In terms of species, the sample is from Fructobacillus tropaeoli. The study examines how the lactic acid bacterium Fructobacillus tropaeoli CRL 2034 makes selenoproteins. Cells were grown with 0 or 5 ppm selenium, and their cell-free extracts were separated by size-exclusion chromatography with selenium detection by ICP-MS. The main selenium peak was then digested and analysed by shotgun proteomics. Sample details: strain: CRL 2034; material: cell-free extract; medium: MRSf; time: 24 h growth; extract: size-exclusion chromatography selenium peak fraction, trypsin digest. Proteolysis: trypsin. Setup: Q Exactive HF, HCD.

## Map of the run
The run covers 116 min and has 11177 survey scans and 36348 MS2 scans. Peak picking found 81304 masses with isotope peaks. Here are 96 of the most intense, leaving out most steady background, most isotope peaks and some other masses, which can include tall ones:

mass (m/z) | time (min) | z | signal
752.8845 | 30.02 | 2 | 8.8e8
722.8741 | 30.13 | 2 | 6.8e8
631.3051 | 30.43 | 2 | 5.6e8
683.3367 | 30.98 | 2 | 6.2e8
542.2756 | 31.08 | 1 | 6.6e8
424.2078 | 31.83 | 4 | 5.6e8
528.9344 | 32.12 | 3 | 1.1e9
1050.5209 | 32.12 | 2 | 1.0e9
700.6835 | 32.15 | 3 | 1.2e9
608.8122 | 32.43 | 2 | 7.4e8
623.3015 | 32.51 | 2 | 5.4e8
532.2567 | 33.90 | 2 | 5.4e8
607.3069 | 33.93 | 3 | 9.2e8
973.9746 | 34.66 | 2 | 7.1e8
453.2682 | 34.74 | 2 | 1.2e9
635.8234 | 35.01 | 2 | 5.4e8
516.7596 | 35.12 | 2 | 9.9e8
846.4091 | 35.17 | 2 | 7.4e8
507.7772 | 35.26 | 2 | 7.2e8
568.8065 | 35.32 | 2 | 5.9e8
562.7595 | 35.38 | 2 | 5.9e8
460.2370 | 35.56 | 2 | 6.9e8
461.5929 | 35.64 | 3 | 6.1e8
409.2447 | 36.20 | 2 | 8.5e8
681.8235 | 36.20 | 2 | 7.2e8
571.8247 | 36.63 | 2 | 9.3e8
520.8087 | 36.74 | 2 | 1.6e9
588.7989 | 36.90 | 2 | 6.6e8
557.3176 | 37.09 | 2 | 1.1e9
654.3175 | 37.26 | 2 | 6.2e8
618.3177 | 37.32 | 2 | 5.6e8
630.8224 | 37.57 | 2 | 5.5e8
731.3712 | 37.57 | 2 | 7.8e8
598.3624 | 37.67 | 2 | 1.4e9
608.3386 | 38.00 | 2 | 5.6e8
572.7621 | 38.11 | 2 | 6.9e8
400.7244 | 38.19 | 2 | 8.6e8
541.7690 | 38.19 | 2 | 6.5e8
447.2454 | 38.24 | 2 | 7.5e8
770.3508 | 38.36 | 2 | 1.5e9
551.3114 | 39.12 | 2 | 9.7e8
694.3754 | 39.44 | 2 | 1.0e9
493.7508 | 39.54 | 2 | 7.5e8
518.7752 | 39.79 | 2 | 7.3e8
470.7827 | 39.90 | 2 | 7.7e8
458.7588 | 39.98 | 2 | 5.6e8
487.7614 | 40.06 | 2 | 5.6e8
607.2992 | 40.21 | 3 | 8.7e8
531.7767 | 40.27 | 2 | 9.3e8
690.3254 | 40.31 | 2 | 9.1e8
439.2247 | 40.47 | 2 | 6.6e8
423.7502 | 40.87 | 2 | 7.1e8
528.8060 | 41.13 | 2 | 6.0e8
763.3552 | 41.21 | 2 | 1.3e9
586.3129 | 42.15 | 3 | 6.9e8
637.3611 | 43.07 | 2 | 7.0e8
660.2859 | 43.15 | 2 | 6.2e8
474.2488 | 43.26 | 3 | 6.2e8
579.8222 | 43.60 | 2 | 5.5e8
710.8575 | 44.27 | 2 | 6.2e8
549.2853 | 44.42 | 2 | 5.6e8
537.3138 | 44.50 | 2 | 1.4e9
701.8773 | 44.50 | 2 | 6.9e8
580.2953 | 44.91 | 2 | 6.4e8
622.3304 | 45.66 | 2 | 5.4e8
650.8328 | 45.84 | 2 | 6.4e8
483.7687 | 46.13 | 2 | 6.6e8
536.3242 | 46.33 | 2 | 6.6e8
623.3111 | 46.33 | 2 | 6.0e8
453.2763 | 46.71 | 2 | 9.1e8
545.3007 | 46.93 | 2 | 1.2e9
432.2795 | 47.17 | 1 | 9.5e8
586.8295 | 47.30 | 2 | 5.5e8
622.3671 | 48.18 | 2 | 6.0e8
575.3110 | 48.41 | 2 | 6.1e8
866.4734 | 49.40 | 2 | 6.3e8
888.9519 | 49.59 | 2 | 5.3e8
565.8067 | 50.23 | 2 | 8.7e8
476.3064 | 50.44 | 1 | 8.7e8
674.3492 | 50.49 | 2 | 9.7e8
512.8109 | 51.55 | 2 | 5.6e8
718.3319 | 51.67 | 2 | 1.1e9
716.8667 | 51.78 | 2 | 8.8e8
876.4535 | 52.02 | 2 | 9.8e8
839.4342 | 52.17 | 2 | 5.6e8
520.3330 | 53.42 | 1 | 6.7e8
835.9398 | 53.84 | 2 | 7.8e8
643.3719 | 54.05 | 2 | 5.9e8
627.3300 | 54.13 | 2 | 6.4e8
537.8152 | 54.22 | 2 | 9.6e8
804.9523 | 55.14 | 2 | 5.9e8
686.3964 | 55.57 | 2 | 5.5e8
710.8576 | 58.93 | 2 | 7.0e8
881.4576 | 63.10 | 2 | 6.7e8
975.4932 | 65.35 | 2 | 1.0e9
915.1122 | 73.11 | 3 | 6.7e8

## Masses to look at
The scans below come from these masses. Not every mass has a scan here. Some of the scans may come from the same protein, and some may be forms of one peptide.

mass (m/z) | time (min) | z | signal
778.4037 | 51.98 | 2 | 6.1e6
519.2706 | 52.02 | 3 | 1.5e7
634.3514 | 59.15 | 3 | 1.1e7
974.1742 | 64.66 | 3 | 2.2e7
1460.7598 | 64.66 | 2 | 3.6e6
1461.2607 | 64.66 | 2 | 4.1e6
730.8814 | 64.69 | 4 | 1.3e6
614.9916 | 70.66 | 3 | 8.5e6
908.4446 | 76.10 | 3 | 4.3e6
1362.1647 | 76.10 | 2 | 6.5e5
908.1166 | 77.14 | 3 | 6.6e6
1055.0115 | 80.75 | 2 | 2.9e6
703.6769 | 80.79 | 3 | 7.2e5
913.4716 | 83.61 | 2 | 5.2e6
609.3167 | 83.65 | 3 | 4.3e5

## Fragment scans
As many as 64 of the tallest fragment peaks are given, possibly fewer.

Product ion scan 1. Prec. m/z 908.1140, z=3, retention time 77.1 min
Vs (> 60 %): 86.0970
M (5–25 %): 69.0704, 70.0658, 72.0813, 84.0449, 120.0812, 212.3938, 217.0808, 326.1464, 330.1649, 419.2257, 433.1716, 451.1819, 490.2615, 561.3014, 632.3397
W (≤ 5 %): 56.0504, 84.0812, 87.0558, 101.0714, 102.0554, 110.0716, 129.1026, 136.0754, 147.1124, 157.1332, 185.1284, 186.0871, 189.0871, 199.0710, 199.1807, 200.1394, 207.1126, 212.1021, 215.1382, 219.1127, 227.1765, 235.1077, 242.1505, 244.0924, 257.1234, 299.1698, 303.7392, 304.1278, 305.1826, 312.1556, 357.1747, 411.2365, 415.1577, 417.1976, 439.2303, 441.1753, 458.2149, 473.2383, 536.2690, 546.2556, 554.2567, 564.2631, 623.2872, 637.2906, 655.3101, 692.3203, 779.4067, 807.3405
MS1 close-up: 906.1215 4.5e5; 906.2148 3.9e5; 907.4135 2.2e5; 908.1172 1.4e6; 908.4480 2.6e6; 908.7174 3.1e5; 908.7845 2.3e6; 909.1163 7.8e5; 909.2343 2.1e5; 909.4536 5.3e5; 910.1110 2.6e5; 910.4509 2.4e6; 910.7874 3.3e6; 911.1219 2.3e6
Peptide call: FSSEIQDPNNISEIIANAFAAANGTK (fairly high)
From: Acetolactate synthase large subunit or other thiamine pyrophosphate-requiring enzyme (IlvB) (R53137_KAKDMLNK_00049, A0ABM9MLC6)
Peak assignments: 70.07 = imm(P), 84.04 = imm(E-H2O), 84.08 = imm(K-NH3), 86.10 = imm(L/I), 87.06 = imm(N), 101.07 = imm(Q), 102.06 = imm(E), 120.08 = imm(F), 129.10 = y1-H2O, 147.11 = y1, 157.13 = internal IA-CO, 185.13 = internal IA, 186.09 = internal AN, 189.09 = internal SE-CO, 199.07 = internal SE-H2O, 199.18 = internal II-CO, 207.11 = a2, 212.10 = internal PN, 217.08 = internal SE, 219.11 = internal AF, 227.18 = internal II, 235.11 = b2, 242.15 = internal IQ, 244.09 = internal QD, 257.12 = internal ANA, 299.17 = internal IAN, 304.13 = b3-H2O, 305.18 = y3, 312.16 = internal SEI-H2O, 326.15 = internal PNN, 330.16 = internal SEI, 357.17 = internal IQD, 417.20 = internal SSEI, 419.23 = y4, 433.17 = b4-H2O, 439.23 = internal PNNI, 441.18 = internal DPNN, 451.18 = b4, 473.24 = y5-NH3, 490.26 = y5, 536.27 = a5, 546.26 = b5-H2O, 561.30 = y6, 564.26 = b5, 632.34 = y7, 692.32 = b6, 779.41 = y8, 807.34 = b7

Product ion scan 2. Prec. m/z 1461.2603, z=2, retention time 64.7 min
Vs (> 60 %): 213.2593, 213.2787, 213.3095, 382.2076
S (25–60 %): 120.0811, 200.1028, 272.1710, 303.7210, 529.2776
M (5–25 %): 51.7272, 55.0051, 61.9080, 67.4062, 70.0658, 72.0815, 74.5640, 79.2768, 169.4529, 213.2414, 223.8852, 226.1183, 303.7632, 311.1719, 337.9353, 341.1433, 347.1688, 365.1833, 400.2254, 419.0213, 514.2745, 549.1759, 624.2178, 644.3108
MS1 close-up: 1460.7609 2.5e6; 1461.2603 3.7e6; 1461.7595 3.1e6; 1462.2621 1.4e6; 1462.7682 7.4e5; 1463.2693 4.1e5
Peptide call: GAAFVSLPQDVDDVEVTSPALPVVNQPR as its M+1 isotope (low)
From: Acetolactate synthase large subunit or other thiamine pyrophosphate-requiring enzyme (IlvB) (R53137_KAKDMLNK_00049, A0ABM9MLC6), if the peptide is right
Peak assignments: 70.07 = imm(P), 72.08 = imm(V), 120.08 = imm(F), 200.10 = b3, 272.17 = y2, 341.14 = internal PQD, 347.17 = b4, 400.23 = y3, 514.27 = y4

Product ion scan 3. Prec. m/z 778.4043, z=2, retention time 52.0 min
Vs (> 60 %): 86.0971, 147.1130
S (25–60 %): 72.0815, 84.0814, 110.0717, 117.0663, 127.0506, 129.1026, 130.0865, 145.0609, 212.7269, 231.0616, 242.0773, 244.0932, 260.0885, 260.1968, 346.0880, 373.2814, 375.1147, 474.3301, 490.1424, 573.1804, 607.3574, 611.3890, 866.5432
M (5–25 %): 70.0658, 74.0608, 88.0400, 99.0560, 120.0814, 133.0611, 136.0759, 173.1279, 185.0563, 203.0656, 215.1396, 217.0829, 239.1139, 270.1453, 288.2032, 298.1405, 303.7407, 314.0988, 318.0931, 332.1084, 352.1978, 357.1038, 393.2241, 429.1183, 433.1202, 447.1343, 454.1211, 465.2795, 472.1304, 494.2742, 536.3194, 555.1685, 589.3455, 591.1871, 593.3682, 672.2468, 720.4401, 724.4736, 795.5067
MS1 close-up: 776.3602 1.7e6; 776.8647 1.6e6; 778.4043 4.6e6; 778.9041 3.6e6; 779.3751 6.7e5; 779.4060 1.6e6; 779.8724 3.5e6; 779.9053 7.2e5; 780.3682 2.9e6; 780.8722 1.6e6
Peptide call: GSDDDTVAALHTLLK (high)
From: Acetolactate synthase large subunit or other thiamine pyrophosphate-requiring enzyme (IlvB) (R53137_KAKDMLNK_00049, A0ABM9MLC6)
Peak assignments: 72.08 = imm(V), 74.06 = imm(T), 84.08 = imm(K-NH3), 86.10 = imm(L/I), 88.04 = imm(D), 110.07 = imm(H), 117.07 = a2, 127.05 = b2-H2O, 129.10 = y1-H2O, 130.09 = y1-NH3, 145.06 = b2, 147.11 = y1, 185.06 = internal SD-H2O, 203.07 = internal SD, 215.14 = internal TL, 217.08 = internal DT, 231.06 = internal DD, 239.11 = internal HT, 242.08 = b3-H2O, 260.09 = b3, 260.20 = y2, 314.10 = internal DDT-H2O, 318.09 = internal SDD, 332.11 = internal DDT, 346.09 = internal DDD, 352.20 = internal LHT, 357.10 = b4-H2O, 373.28 = y3, 375.11 = b4, 393.22 = internal AALH, 433.12 = internal SDDD, 447.13 = internal DDDT, 465.28 = internal LHTL, 472.13 = b5-H2O, 474.33 = y4, 490.14 = b5, 573.18 = b6-H2O, 591.19 = b6, 611.39 = y5, 672.25 = b7-H2O, 724.47 = y6, 795.51 = y7, 866.54 = y8

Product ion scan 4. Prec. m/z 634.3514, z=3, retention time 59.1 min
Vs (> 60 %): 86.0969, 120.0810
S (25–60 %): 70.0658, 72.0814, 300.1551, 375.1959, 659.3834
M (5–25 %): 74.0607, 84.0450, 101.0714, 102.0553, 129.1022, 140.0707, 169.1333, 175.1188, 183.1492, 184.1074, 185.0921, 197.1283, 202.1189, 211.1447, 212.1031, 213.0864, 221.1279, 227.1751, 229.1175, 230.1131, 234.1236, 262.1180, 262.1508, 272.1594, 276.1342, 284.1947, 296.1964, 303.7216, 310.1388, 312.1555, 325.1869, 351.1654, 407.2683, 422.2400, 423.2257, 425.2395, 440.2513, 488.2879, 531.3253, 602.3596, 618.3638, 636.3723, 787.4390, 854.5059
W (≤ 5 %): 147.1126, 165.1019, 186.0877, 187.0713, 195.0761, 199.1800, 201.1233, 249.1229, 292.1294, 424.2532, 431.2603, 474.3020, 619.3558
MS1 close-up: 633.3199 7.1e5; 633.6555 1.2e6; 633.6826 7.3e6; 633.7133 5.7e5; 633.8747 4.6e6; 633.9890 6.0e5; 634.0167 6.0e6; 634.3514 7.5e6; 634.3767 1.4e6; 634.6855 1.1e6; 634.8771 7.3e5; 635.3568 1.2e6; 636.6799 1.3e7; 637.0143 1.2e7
Peptide call: QTPLPVVETFQGAGVISR as its M+2 isotope (high)
From: Acetolactate synthase large subunit or other thiamine pyrophosphate-requiring enzyme (IlvB) (R53137_KAKDMLNK_00049, A0ABM9MLC6)
Peak assignments: 70.07 = imm(P), 72.08 = imm(V), 74.06 = imm(T), 84.05 = imm(E-H2O), 86.10 = imm(L/I), 101.07 = a1, 102.06 = imm(E), 120.08 = imm(F), 169.13 = internal PV-CO, 175.12 = y1, 183.15 = internal PL-CO, 186.09 = internal QG, 197.13 = internal PV, 201.12 = internal IS, 202.12 = a2, 211.14 = internal PL, 212.10 = b2-H2O, 213.09 = b2-NH3, 221.13 = internal TF-CO, 229.12 = internal VE, 230.11 = b2, 249.12 = internal TF, 262.15 = y2, 276.13 = internal FQ, 296.20 = internal PVV, 310.14 = b3-NH3, 407.27 = internal PLPV, 422.24 = b4-H2O, 423.23 = b4-NH3, 425.24 = internal PVVE, 440.25 = b4, 474.30 = y4, 531.33 = y5, 602.36 = y6, 618.36 = b6-H2O, 636.37 = b6, 659.38 = y7, 787.44 = y8

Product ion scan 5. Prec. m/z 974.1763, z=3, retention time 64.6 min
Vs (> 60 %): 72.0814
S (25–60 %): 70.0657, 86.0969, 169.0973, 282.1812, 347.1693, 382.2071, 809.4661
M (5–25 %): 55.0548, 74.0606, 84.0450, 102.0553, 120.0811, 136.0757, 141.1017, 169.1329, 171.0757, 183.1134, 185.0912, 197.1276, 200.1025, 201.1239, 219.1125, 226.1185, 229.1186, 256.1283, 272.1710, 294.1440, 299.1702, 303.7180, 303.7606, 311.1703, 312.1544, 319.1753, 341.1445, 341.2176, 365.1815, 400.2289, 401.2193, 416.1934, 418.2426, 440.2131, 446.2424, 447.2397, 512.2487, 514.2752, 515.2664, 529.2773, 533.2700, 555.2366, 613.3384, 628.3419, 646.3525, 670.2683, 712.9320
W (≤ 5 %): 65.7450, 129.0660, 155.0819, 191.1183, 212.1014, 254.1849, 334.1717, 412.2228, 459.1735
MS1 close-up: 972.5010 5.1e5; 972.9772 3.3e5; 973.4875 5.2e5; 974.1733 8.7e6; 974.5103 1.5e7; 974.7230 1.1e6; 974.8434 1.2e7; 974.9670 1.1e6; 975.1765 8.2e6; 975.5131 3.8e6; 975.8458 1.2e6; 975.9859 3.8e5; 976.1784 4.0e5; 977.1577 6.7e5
Peptide call: GAAFVSLPQDVDDVEVTSPALPVVNQPR (fairly high)
From: Acetolactate synthase large subunit or other thiamine pyrophosphate-requiring enzyme (IlvB) (R53137_KAKDMLNK_00049, A0ABM9MLC6)
Peak assignments: 70.07 = imm(P), 72.08 = imm(V), 74.06 = imm(T), 84.05 = imm(E-H2O), 86.10 = imm(L/I), 102.06 = imm(E), 120.08 = imm(F), 129.07 = b2, 141.10 = internal PA-CO, 169.10 = internal PA, 169.13 = internal PV-CO, 183.11 = internal SL-H2O, 185.09 = internal SP, 191.12 = internal AF-CO, 197.13 = internal PV, 200.10 = b3, 201.12 = internal SL, 219.11 = internal AF, 226.12 = internal PQ, 229.12 = internal VE, 256.13 = internal SPA, 272.17 = y2, 282.18 = internal PAL, 319.18 = a4, 341.14 = internal PQD, 347.17 = b4, 400.23 = y3, 418.24 = a5, 440.21 = internal PQDV, 446.24 = b5, 459.17 = internal DDVE, 514.28 = y4, 515.27 = b6-H2O, 533.27 = b6, 555.24 = internal PQDVD, 613.34 = y5, 628.34 = b7-H2O, 646.35 = b7, 670.27 = internal PQDVDD, 809.47 = y7

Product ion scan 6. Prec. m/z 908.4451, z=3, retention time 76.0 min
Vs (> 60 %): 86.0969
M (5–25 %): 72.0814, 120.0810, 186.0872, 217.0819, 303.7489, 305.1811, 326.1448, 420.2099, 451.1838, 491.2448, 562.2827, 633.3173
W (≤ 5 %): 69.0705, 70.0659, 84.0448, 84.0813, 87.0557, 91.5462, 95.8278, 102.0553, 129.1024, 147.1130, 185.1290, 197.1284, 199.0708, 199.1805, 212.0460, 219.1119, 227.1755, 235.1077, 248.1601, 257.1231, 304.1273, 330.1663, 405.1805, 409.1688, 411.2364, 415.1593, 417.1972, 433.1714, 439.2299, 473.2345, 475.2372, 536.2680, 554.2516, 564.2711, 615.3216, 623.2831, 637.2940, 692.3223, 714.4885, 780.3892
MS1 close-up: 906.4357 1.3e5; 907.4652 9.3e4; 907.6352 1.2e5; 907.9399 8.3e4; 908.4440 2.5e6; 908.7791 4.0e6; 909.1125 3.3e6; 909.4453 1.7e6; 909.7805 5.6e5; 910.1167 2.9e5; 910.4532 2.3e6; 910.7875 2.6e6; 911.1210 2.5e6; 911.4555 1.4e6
Against scan 1, the neutral mass is about 0.99 Da heavier. Recurring here: scan 1's b2, b4, b5, b6, y1 and y3. Moved by the same mass: that scan's y4 to 420.21, y5 to 491.24, y6 to 562.28, y8 to 780.39.
Peptide call: FSSEIQDPNNISEIIANAFAAAN(deam)GTK (fairly high)
From: Acetolactate synthase large subunit or other thiamine pyrophosphate-requiring enzyme (IlvB) (R53137_KAKDMLNK_00049, A0ABM9MLC6)
Peak assignments: 70.07 = imm(P), 84.04 = imm(E-H2O), 84.08 = imm(K-NH3), 86.10 = imm(L/I), 87.06 = imm(N), 102.06 = imm(E), 120.08 = imm(F), 129.10 = y1-H2O, 147.11 = y1, 185.13 = internal IA, 186.09 = internal AN, 199.07 = internal SE-H2O, 199.18 = internal II-CO, 217.08 = internal SE, 219.11 = internal AF, 227.18 = internal II, 235.11 = b2, 248.16 = y2, 257.12 = internal ANA, 304.13 = b3-H2O, 305.18 = y3, 326.14 = internal PNN, 330.17 = internal SEI, 417.20 = internal SSEI, 420.21 = y4, 433.17 = b4-H2O, 439.23 = internal PNNI, 451.18 = b4, 473.23 = y5-H2O, 491.24 = y5, 536.27 = a5, 562.28 = y6, 564.27 = b5, 633.32 = y7, 692.32 = b6, 780.39 = y8

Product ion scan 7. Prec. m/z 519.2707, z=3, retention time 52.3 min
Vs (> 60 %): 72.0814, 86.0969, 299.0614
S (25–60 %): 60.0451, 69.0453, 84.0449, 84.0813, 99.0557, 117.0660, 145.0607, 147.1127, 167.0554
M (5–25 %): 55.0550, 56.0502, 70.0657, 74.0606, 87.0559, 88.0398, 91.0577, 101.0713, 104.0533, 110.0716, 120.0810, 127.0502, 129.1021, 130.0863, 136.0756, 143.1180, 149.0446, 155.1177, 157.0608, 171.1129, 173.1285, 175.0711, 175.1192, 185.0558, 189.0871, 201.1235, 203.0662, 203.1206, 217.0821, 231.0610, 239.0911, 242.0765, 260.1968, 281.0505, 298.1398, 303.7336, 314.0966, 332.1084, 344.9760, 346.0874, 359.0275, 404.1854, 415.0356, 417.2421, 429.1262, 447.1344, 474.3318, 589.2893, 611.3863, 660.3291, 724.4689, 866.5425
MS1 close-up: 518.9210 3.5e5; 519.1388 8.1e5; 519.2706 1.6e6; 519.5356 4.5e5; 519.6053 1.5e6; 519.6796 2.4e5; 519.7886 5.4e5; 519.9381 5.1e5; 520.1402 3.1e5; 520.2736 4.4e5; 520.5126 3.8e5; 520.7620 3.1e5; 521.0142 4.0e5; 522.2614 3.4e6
The same neutral mass as scan 3, in a different charge state and at about the same time. Shared peaks include scan 3's b2, y1, y2, y4, y5, y6 and y8.
Peptide call: GSDDDTVAALHTLLK (high)
From: Acetolactate synthase large subunit or other thiamine pyrophosphate-requiring enzyme (IlvB) (R53137_KAKDMLNK_00049, A0ABM9MLC6)
Peak assignments: 60.05 = imm(S), 72.08 = imm(V), 74.06 = y1 2+, 84.08 = imm(K-NH3), 86.10 = imm(L/I), 88.04 = imm(D), 110.07 = imm(H), 117.07 = a2, 127.05 = b2-H2O, 129.10 = y1-H2O, 130.09 = y1-NH3, 145.06 = b2, 147.11 = y1, 242.08 = b3-H2O, 260.20 = y2, 314.10 = internal DDT-H2O, 332.11 = internal DDT, 346.09 = internal DDD, 447.13 = internal DDDT, 474.33 = y4, 611.39 = y5, 724.47 = y6, 866.54 = y8

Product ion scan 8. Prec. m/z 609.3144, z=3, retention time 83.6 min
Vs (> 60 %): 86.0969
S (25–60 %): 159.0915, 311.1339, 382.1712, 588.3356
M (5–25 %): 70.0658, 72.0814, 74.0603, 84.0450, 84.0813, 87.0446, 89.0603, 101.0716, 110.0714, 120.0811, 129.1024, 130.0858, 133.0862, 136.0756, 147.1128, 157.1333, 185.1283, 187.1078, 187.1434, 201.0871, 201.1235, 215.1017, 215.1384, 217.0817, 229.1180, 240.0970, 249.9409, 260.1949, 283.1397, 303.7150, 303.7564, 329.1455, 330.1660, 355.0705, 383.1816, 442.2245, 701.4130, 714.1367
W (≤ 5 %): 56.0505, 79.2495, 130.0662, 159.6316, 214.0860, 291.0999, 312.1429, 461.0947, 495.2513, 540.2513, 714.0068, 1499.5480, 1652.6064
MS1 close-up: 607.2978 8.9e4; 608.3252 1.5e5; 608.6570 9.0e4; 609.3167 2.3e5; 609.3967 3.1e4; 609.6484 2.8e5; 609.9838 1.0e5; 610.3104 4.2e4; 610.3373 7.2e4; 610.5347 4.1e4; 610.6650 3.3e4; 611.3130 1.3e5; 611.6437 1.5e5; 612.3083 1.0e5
Peptide call: (pyro)-QGAAALTDLDWLAEQIK (high)
From: Acetolactate synthase large subunit or other thiamine pyrophosphate-requiring enzyme (IlvB) (R53137_KAKDMLNK_00049, A0ABM9MLC6)
Peak assignments: 74.06 = y1 2+, 84.05 = a1, 84.08 = imm(K-NH3), 86.10 = imm(L/I), 101.07 = imm(Q), 129.10 = y1-H2O, 130.09 = y1-NH3, 147.11 = y1, 157.13 = internal AL-CO, 159.09 = imm(W), 185.13 = internal AL, 187.14 = internal LT-CO, 201.09 = internal AE, 201.12 = internal DL-CO, 215.14 = internal LT, 217.08 = internal TD, 229.12 = internal DL, 240.10 = b3, 260.19 = y2, 283.14 = a4, 311.13 = b4, 329.15 = internal AEQ, 330.17 = internal LTD, 382.17 = b5, 442.22 = internal LAEQ, 495.25 = b6, 588.34 = y5, 701.41 = y6

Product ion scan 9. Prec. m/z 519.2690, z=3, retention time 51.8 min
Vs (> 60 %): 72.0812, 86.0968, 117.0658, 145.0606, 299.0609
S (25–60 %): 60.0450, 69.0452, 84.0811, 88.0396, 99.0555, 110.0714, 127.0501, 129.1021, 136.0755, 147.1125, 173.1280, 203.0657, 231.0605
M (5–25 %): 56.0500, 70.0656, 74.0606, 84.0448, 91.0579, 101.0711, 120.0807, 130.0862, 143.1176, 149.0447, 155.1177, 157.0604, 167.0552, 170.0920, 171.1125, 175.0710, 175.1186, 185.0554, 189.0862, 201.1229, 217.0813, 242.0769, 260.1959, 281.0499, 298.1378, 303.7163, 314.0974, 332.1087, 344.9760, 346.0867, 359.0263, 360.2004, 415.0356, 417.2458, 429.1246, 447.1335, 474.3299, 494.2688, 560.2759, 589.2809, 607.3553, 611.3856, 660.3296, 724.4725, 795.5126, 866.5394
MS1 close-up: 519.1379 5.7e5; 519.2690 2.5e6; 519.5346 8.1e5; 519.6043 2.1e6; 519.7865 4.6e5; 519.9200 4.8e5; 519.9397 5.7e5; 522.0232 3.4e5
The same precursor as scan 7 and at about the same time. The peaks in common include scan 7's b2, y1, y1 2+, y2, y4, y5, y6 and y8.
Peptide call: GSDDDTVAALHTLLK (high)
From: Acetolactate synthase large subunit or other thiamine pyrophosphate-requiring enzyme (IlvB) (R53137_KAKDMLNK_00049, A0ABM9MLC6)
Peak assignments: 60.05 = imm(S), 72.08 = imm(V), 74.06 = y1 2+, 84.08 = imm(K-NH3), 86.10 = imm(L/I), 88.04 = imm(D), 110.07 = imm(H), 117.07 = a2, 127.05 = b2-H2O, 129.10 = y1-H2O, 130.09 = y1-NH3, 145.06 = b2, 147.11 = y1, 242.08 = b3-H2O, 260.20 = y2, 314.10 = internal DDT-H2O, 332.11 = internal DDT, 346.09 = internal DDD, 447.13 = internal DDDT, 474.33 = y4, 611.39 = y5, 724.47 = y6, 795.51 = y7, 866.54 = y8

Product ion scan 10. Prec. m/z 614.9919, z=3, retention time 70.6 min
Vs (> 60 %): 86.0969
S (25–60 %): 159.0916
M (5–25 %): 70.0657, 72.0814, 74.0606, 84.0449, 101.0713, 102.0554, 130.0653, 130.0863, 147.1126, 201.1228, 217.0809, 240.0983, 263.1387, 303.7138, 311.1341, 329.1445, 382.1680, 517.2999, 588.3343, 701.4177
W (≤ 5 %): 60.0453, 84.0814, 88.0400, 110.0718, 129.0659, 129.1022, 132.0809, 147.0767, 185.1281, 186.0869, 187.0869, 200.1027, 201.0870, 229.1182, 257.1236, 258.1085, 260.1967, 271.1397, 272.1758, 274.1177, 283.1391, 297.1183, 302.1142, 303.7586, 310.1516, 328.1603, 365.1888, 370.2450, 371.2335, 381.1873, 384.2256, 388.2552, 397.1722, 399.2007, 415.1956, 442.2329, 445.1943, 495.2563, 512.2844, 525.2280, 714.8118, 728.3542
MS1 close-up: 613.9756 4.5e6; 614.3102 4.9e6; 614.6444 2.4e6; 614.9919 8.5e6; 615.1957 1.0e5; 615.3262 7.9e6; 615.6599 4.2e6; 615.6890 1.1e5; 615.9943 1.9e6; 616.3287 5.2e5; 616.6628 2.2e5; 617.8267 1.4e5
Compared with scan 8, the neutral mass is about 17.03 Da heavier. Shared peaks include that scan's y1, y1 2+, y2, y5 and y6. Moved by the same mass: that scan's b3 to 257.12, b4 to 328.16, b5 to 399.20, b6 to 512.28.
Peptide call: QGAAALTDLDWLAEQIK (high)
From: Acetolactate synthase large subunit or other thiamine pyrophosphate-requiring enzyme (IlvB) (R53137_KAKDMLNK_00049, A0ABM9MLC6)
Peak assignments: 74.06 = y1 2+, 84.04 = imm(E-H2O), 84.08 = imm(K-NH3), 86.10 = imm(L/I), 88.04 = imm(D), 101.07 = a1, 102.06 = imm(E), 129.07 = internal GA, 129.10 = y1-H2O, 130.09 = y1-NH3, 147.11 = y1, 159.09 = imm(W), 185.13 = internal AL, 186.09 = b2, 200.10 = internal GAA, 201.09 = internal AE, 201.12 = internal DL-CO, 217.08 = internal TD, 229.12 = internal DL, 240.10 = b3-NH3, 257.12 = b3, 258.11 = internal EQ, 260.20 = y2, 271.14 = internal GAAA, 274.12 = internal DW-CO, 302.11 = internal DW, 310.15 = b4-H2O, 311.13 = b4-NH3, 328.16 = b4, 329.14 = internal AEQ, 370.25 = y3-H2O, 371.23 = y3-NH3, 381.19 = b5-H2O, 382.17 = b5-NH3, 388.26 = y3, 399.20 = b5, 415.20 = internal LDW, 445.19 = internal TDLD, 495.26 = b6-NH3, 512.28 = b6, 517.30 = y4, 588.33 = y5, 701.42 = y6, 728.35 = b8

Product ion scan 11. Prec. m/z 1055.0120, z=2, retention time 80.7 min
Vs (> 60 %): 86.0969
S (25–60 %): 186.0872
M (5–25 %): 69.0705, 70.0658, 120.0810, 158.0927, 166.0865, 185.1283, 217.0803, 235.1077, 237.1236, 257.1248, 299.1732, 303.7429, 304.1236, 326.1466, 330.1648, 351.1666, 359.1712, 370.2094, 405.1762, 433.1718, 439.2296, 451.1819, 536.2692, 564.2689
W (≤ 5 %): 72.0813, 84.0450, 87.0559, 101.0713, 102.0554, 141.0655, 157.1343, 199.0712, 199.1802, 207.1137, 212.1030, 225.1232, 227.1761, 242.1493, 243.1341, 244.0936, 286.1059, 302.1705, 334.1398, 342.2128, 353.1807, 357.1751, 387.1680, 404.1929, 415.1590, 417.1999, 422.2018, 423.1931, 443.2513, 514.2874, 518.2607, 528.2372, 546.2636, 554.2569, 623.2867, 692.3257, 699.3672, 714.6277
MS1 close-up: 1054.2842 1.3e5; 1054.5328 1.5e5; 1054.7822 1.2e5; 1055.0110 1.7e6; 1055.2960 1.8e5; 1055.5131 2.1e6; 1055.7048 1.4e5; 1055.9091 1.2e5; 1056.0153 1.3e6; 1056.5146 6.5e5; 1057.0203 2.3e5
Against scan 1, the neutral mass is about 613.31 Da lighter. Shared peaks include that scan's b2, b4, b5 and b6.
Peptide call: FSSEIQDPNNISEIIANAF (fairly high)
From: Acetolactate synthase large subunit or other thiamine pyrophosphate-requiring enzyme (IlvB) (R53137_KAKDMLNK_00049, A0ABM9MLC6)
Peak assignments: 70.07 = imm(P), 84.05 = imm(E-H2O), 86.10 = imm(L/I), 87.06 = imm(N), 101.07 = imm(Q), 102.06 = imm(E), 120.08 = imm(F), 157.13 = internal IA-CO, 158.09 = internal AN-CO, 166.09 = y1, 185.13 = internal IA, 186.09 = internal AN, 199.07 = internal SE-H2O, 199.18 = internal II-CO, 207.11 = a2, 212.10 = internal PN, 217.08 = internal SE, 225.12 = internal EI-H2O, 227.18 = internal II, 235.11 = b2, 237.12 = y2, 242.15 = internal IQ, 243.13 = internal EI, 244.09 = internal QD, 257.12 = internal ANA, 299.17 = internal IAN, 326.15 = internal PNN, 330.16 = internal SEI, 334.14 = y3-NH3, 351.17 = y3, 357.18 = internal IQD, 370.21 = internal IANA, 404.19 = y4-H2O, 405.18 = y4-NH3, 417.20 = internal SSEI, 422.20 = y4, 433.17 = b4-H2O, 439.23 = internal PNNI, 443.25 = internal ISEI, 451.18 = b4, 518.26 = y5-NH3, 536.27 = a5, 564.27 = b5, 692.33 = b6

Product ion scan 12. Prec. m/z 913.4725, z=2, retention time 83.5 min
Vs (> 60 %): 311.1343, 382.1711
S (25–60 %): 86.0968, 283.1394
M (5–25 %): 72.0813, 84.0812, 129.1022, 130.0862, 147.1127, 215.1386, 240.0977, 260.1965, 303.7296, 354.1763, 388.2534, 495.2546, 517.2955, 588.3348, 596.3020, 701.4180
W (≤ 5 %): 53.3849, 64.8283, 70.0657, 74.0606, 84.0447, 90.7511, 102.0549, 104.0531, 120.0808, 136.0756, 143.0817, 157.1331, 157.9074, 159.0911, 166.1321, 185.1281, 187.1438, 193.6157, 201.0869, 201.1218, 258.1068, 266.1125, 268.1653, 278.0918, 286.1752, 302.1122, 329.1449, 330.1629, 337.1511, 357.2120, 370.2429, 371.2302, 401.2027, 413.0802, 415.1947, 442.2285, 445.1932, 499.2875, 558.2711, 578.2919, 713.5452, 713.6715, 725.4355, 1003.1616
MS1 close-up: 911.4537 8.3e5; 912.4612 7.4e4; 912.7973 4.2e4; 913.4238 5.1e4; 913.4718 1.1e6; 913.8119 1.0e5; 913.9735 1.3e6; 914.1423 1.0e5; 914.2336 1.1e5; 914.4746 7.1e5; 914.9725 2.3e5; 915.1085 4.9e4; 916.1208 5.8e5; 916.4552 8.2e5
The same neutral mass as scan 8, in a different charge state and at about the same time. The peaks in common include scan 8's b3, b4, b5, b6, y1, y2, y5 and y6.
Peptide call: (pyro)-QGAAALTDLDWLAEQIK (high)
From: Acetolactate synthase large subunit or other thiamine pyrophosphate-requiring enzyme (IlvB) (R53137_KAKDMLNK_00049, A0ABM9MLC6)
Peak assignments: 74.06 = imm(T), 84.04 = a1, 84.08 = imm(K-NH3), 86.10 = imm(L/I), 102.05 = imm(E), 129.10 = y1-H2O, 130.09 = y1-NH3, 143.08 = internal AA, 147.11 = y1, 157.13 = internal AL-CO, 159.09 = imm(W), 185.13 = internal AL, 187.14 = internal LT-CO, 201.09 = internal AE, 215.14 = internal LT, 240.10 = b3, 258.11 = internal EQ, 260.20 = y2, 268.17 = internal ALT-H2O, 283.14 = a4, 286.18 = internal ALT, 302.11 = internal DW, 311.13 = b4, 329.14 = internal AEQ, 330.16 = internal LTD, 354.18 = a5, 357.21 = internal AALT, 370.24 = y3-H2O, 371.23 = y3-NH3, 382.17 = b5, 388.25 = y3, 401.20 = internal ALTD, 415.19 = internal LDW, 442.23 = internal LAEQ, 445.19 = internal TDLD, 495.25 = b6, 499.29 = y4-H2O, 517.30 = y4, 578.29 = b7-H2O, 588.33 = y5, 596.30 = b7, 701.42 = y6

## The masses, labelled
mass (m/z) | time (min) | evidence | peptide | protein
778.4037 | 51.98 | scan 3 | GSDDDTVAALHTLLK | Acetolactate synthase large subunit or other thiamine pyrophosphate-requiring enzyme (IlvB) (A0ABM9MLC6)
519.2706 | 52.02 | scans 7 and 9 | GSDDDTVAALHTLLK | Acetolactate synthase large subunit or other thiamine pyrophosphate-requiring enzyme (IlvB) (A0ABM9MLC6)
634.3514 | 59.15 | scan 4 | QTPLPVVETFQGAGVISR as its M+2 isotope | Acetolactate synthase large subunit or other thiamine pyrophosphate-requiring enzyme (IlvB) (A0ABM9MLC6)
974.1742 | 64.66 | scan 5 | GAAFVSLPQDVDDVEVTSPALPVVNQPR | Acetolactate synthase large subunit or other thiamine pyrophosphate-requiring enzyme (IlvB) (A0ABM9MLC6)
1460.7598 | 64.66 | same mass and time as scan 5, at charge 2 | GAAFVSLPQDVDDVEVTSPALPVVNQPR | Acetolactate synthase large subunit or other thiamine pyrophosphate-requiring enzyme (IlvB) (A0ABM9MLC6)
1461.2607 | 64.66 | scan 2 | GAAFVSLPQDVDDVEVTSPALPVVNQPR as its M+1 isotope (only a guess) | Acetolactate synthase large subunit or other thiamine pyrophosphate-requiring enzyme (IlvB) (A0ABM9MLC6), if the peptide is right
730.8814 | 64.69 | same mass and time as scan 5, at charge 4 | GAAFVSLPQDVDDVEVTSPALPVVNQPR | Acetolactate synthase large subunit or other thiamine pyrophosphate-requiring enzyme (IlvB) (A0ABM9MLC6)
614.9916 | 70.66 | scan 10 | QGAAALTDLDWLAEQIK | Acetolactate synthase large subunit or other thiamine pyrophosphate-requiring enzyme (IlvB) (A0ABM9MLC6)
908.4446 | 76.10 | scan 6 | FSSEIQDPNNISEIIANAFAAAN(deam)GTK | Acetolactate synthase large subunit or other thiamine pyrophosphate-requiring enzyme (IlvB) (A0ABM9MLC6)
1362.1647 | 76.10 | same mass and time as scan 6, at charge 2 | FSSEIQDPNNISEIIANAFAAAN(deam)GTK | Acetolactate synthase large subunit or other thiamine pyrophosphate-requiring enzyme (IlvB) (A0ABM9MLC6)
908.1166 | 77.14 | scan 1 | FSSEIQDPNNISEIIANAFAAANGTK | Acetolactate synthase large subunit or other thiamine pyrophosphate-requiring enzyme (IlvB) (A0ABM9MLC6)
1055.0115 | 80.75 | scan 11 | FSSEIQDPNNISEIIANAF | Acetolactate synthase large subunit or other thiamine pyrophosphate-requiring enzyme (IlvB) (A0ABM9MLC6)
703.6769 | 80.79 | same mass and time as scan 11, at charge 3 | FSSEIQDPNNISEIIANAF | Acetolactate synthase large subunit or other thiamine pyrophosphate-requiring enzyme (IlvB) (A0ABM9MLC6)
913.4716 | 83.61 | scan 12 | (pyro)-QGAAALTDLDWLAEQIK | Acetolactate synthase large subunit or other thiamine pyrophosphate-requiring enzyme (IlvB) (A0ABM9MLC6)
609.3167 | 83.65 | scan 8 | (pyro)-QGAAALTDLDWLAEQIK | Acetolactate synthase large subunit or other thiamine pyrophosphate-requiring enzyme (IlvB) (A0ABM9MLC6)

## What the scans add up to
- Scans 1, 3, 4, 5, 6, 7, 8, 9, 10, 11 and 12: 6 peptides of Acetolactate synthase large subunit or other thiamine pyrophosphate-requiring enzyme (IlvB) (R53137_KAKDMLNK_00049, A0ABM9MLC6). These scans cover residues 131-156, 158-202 and 215-247 of its 559 residues. Scan 2 may belong here too.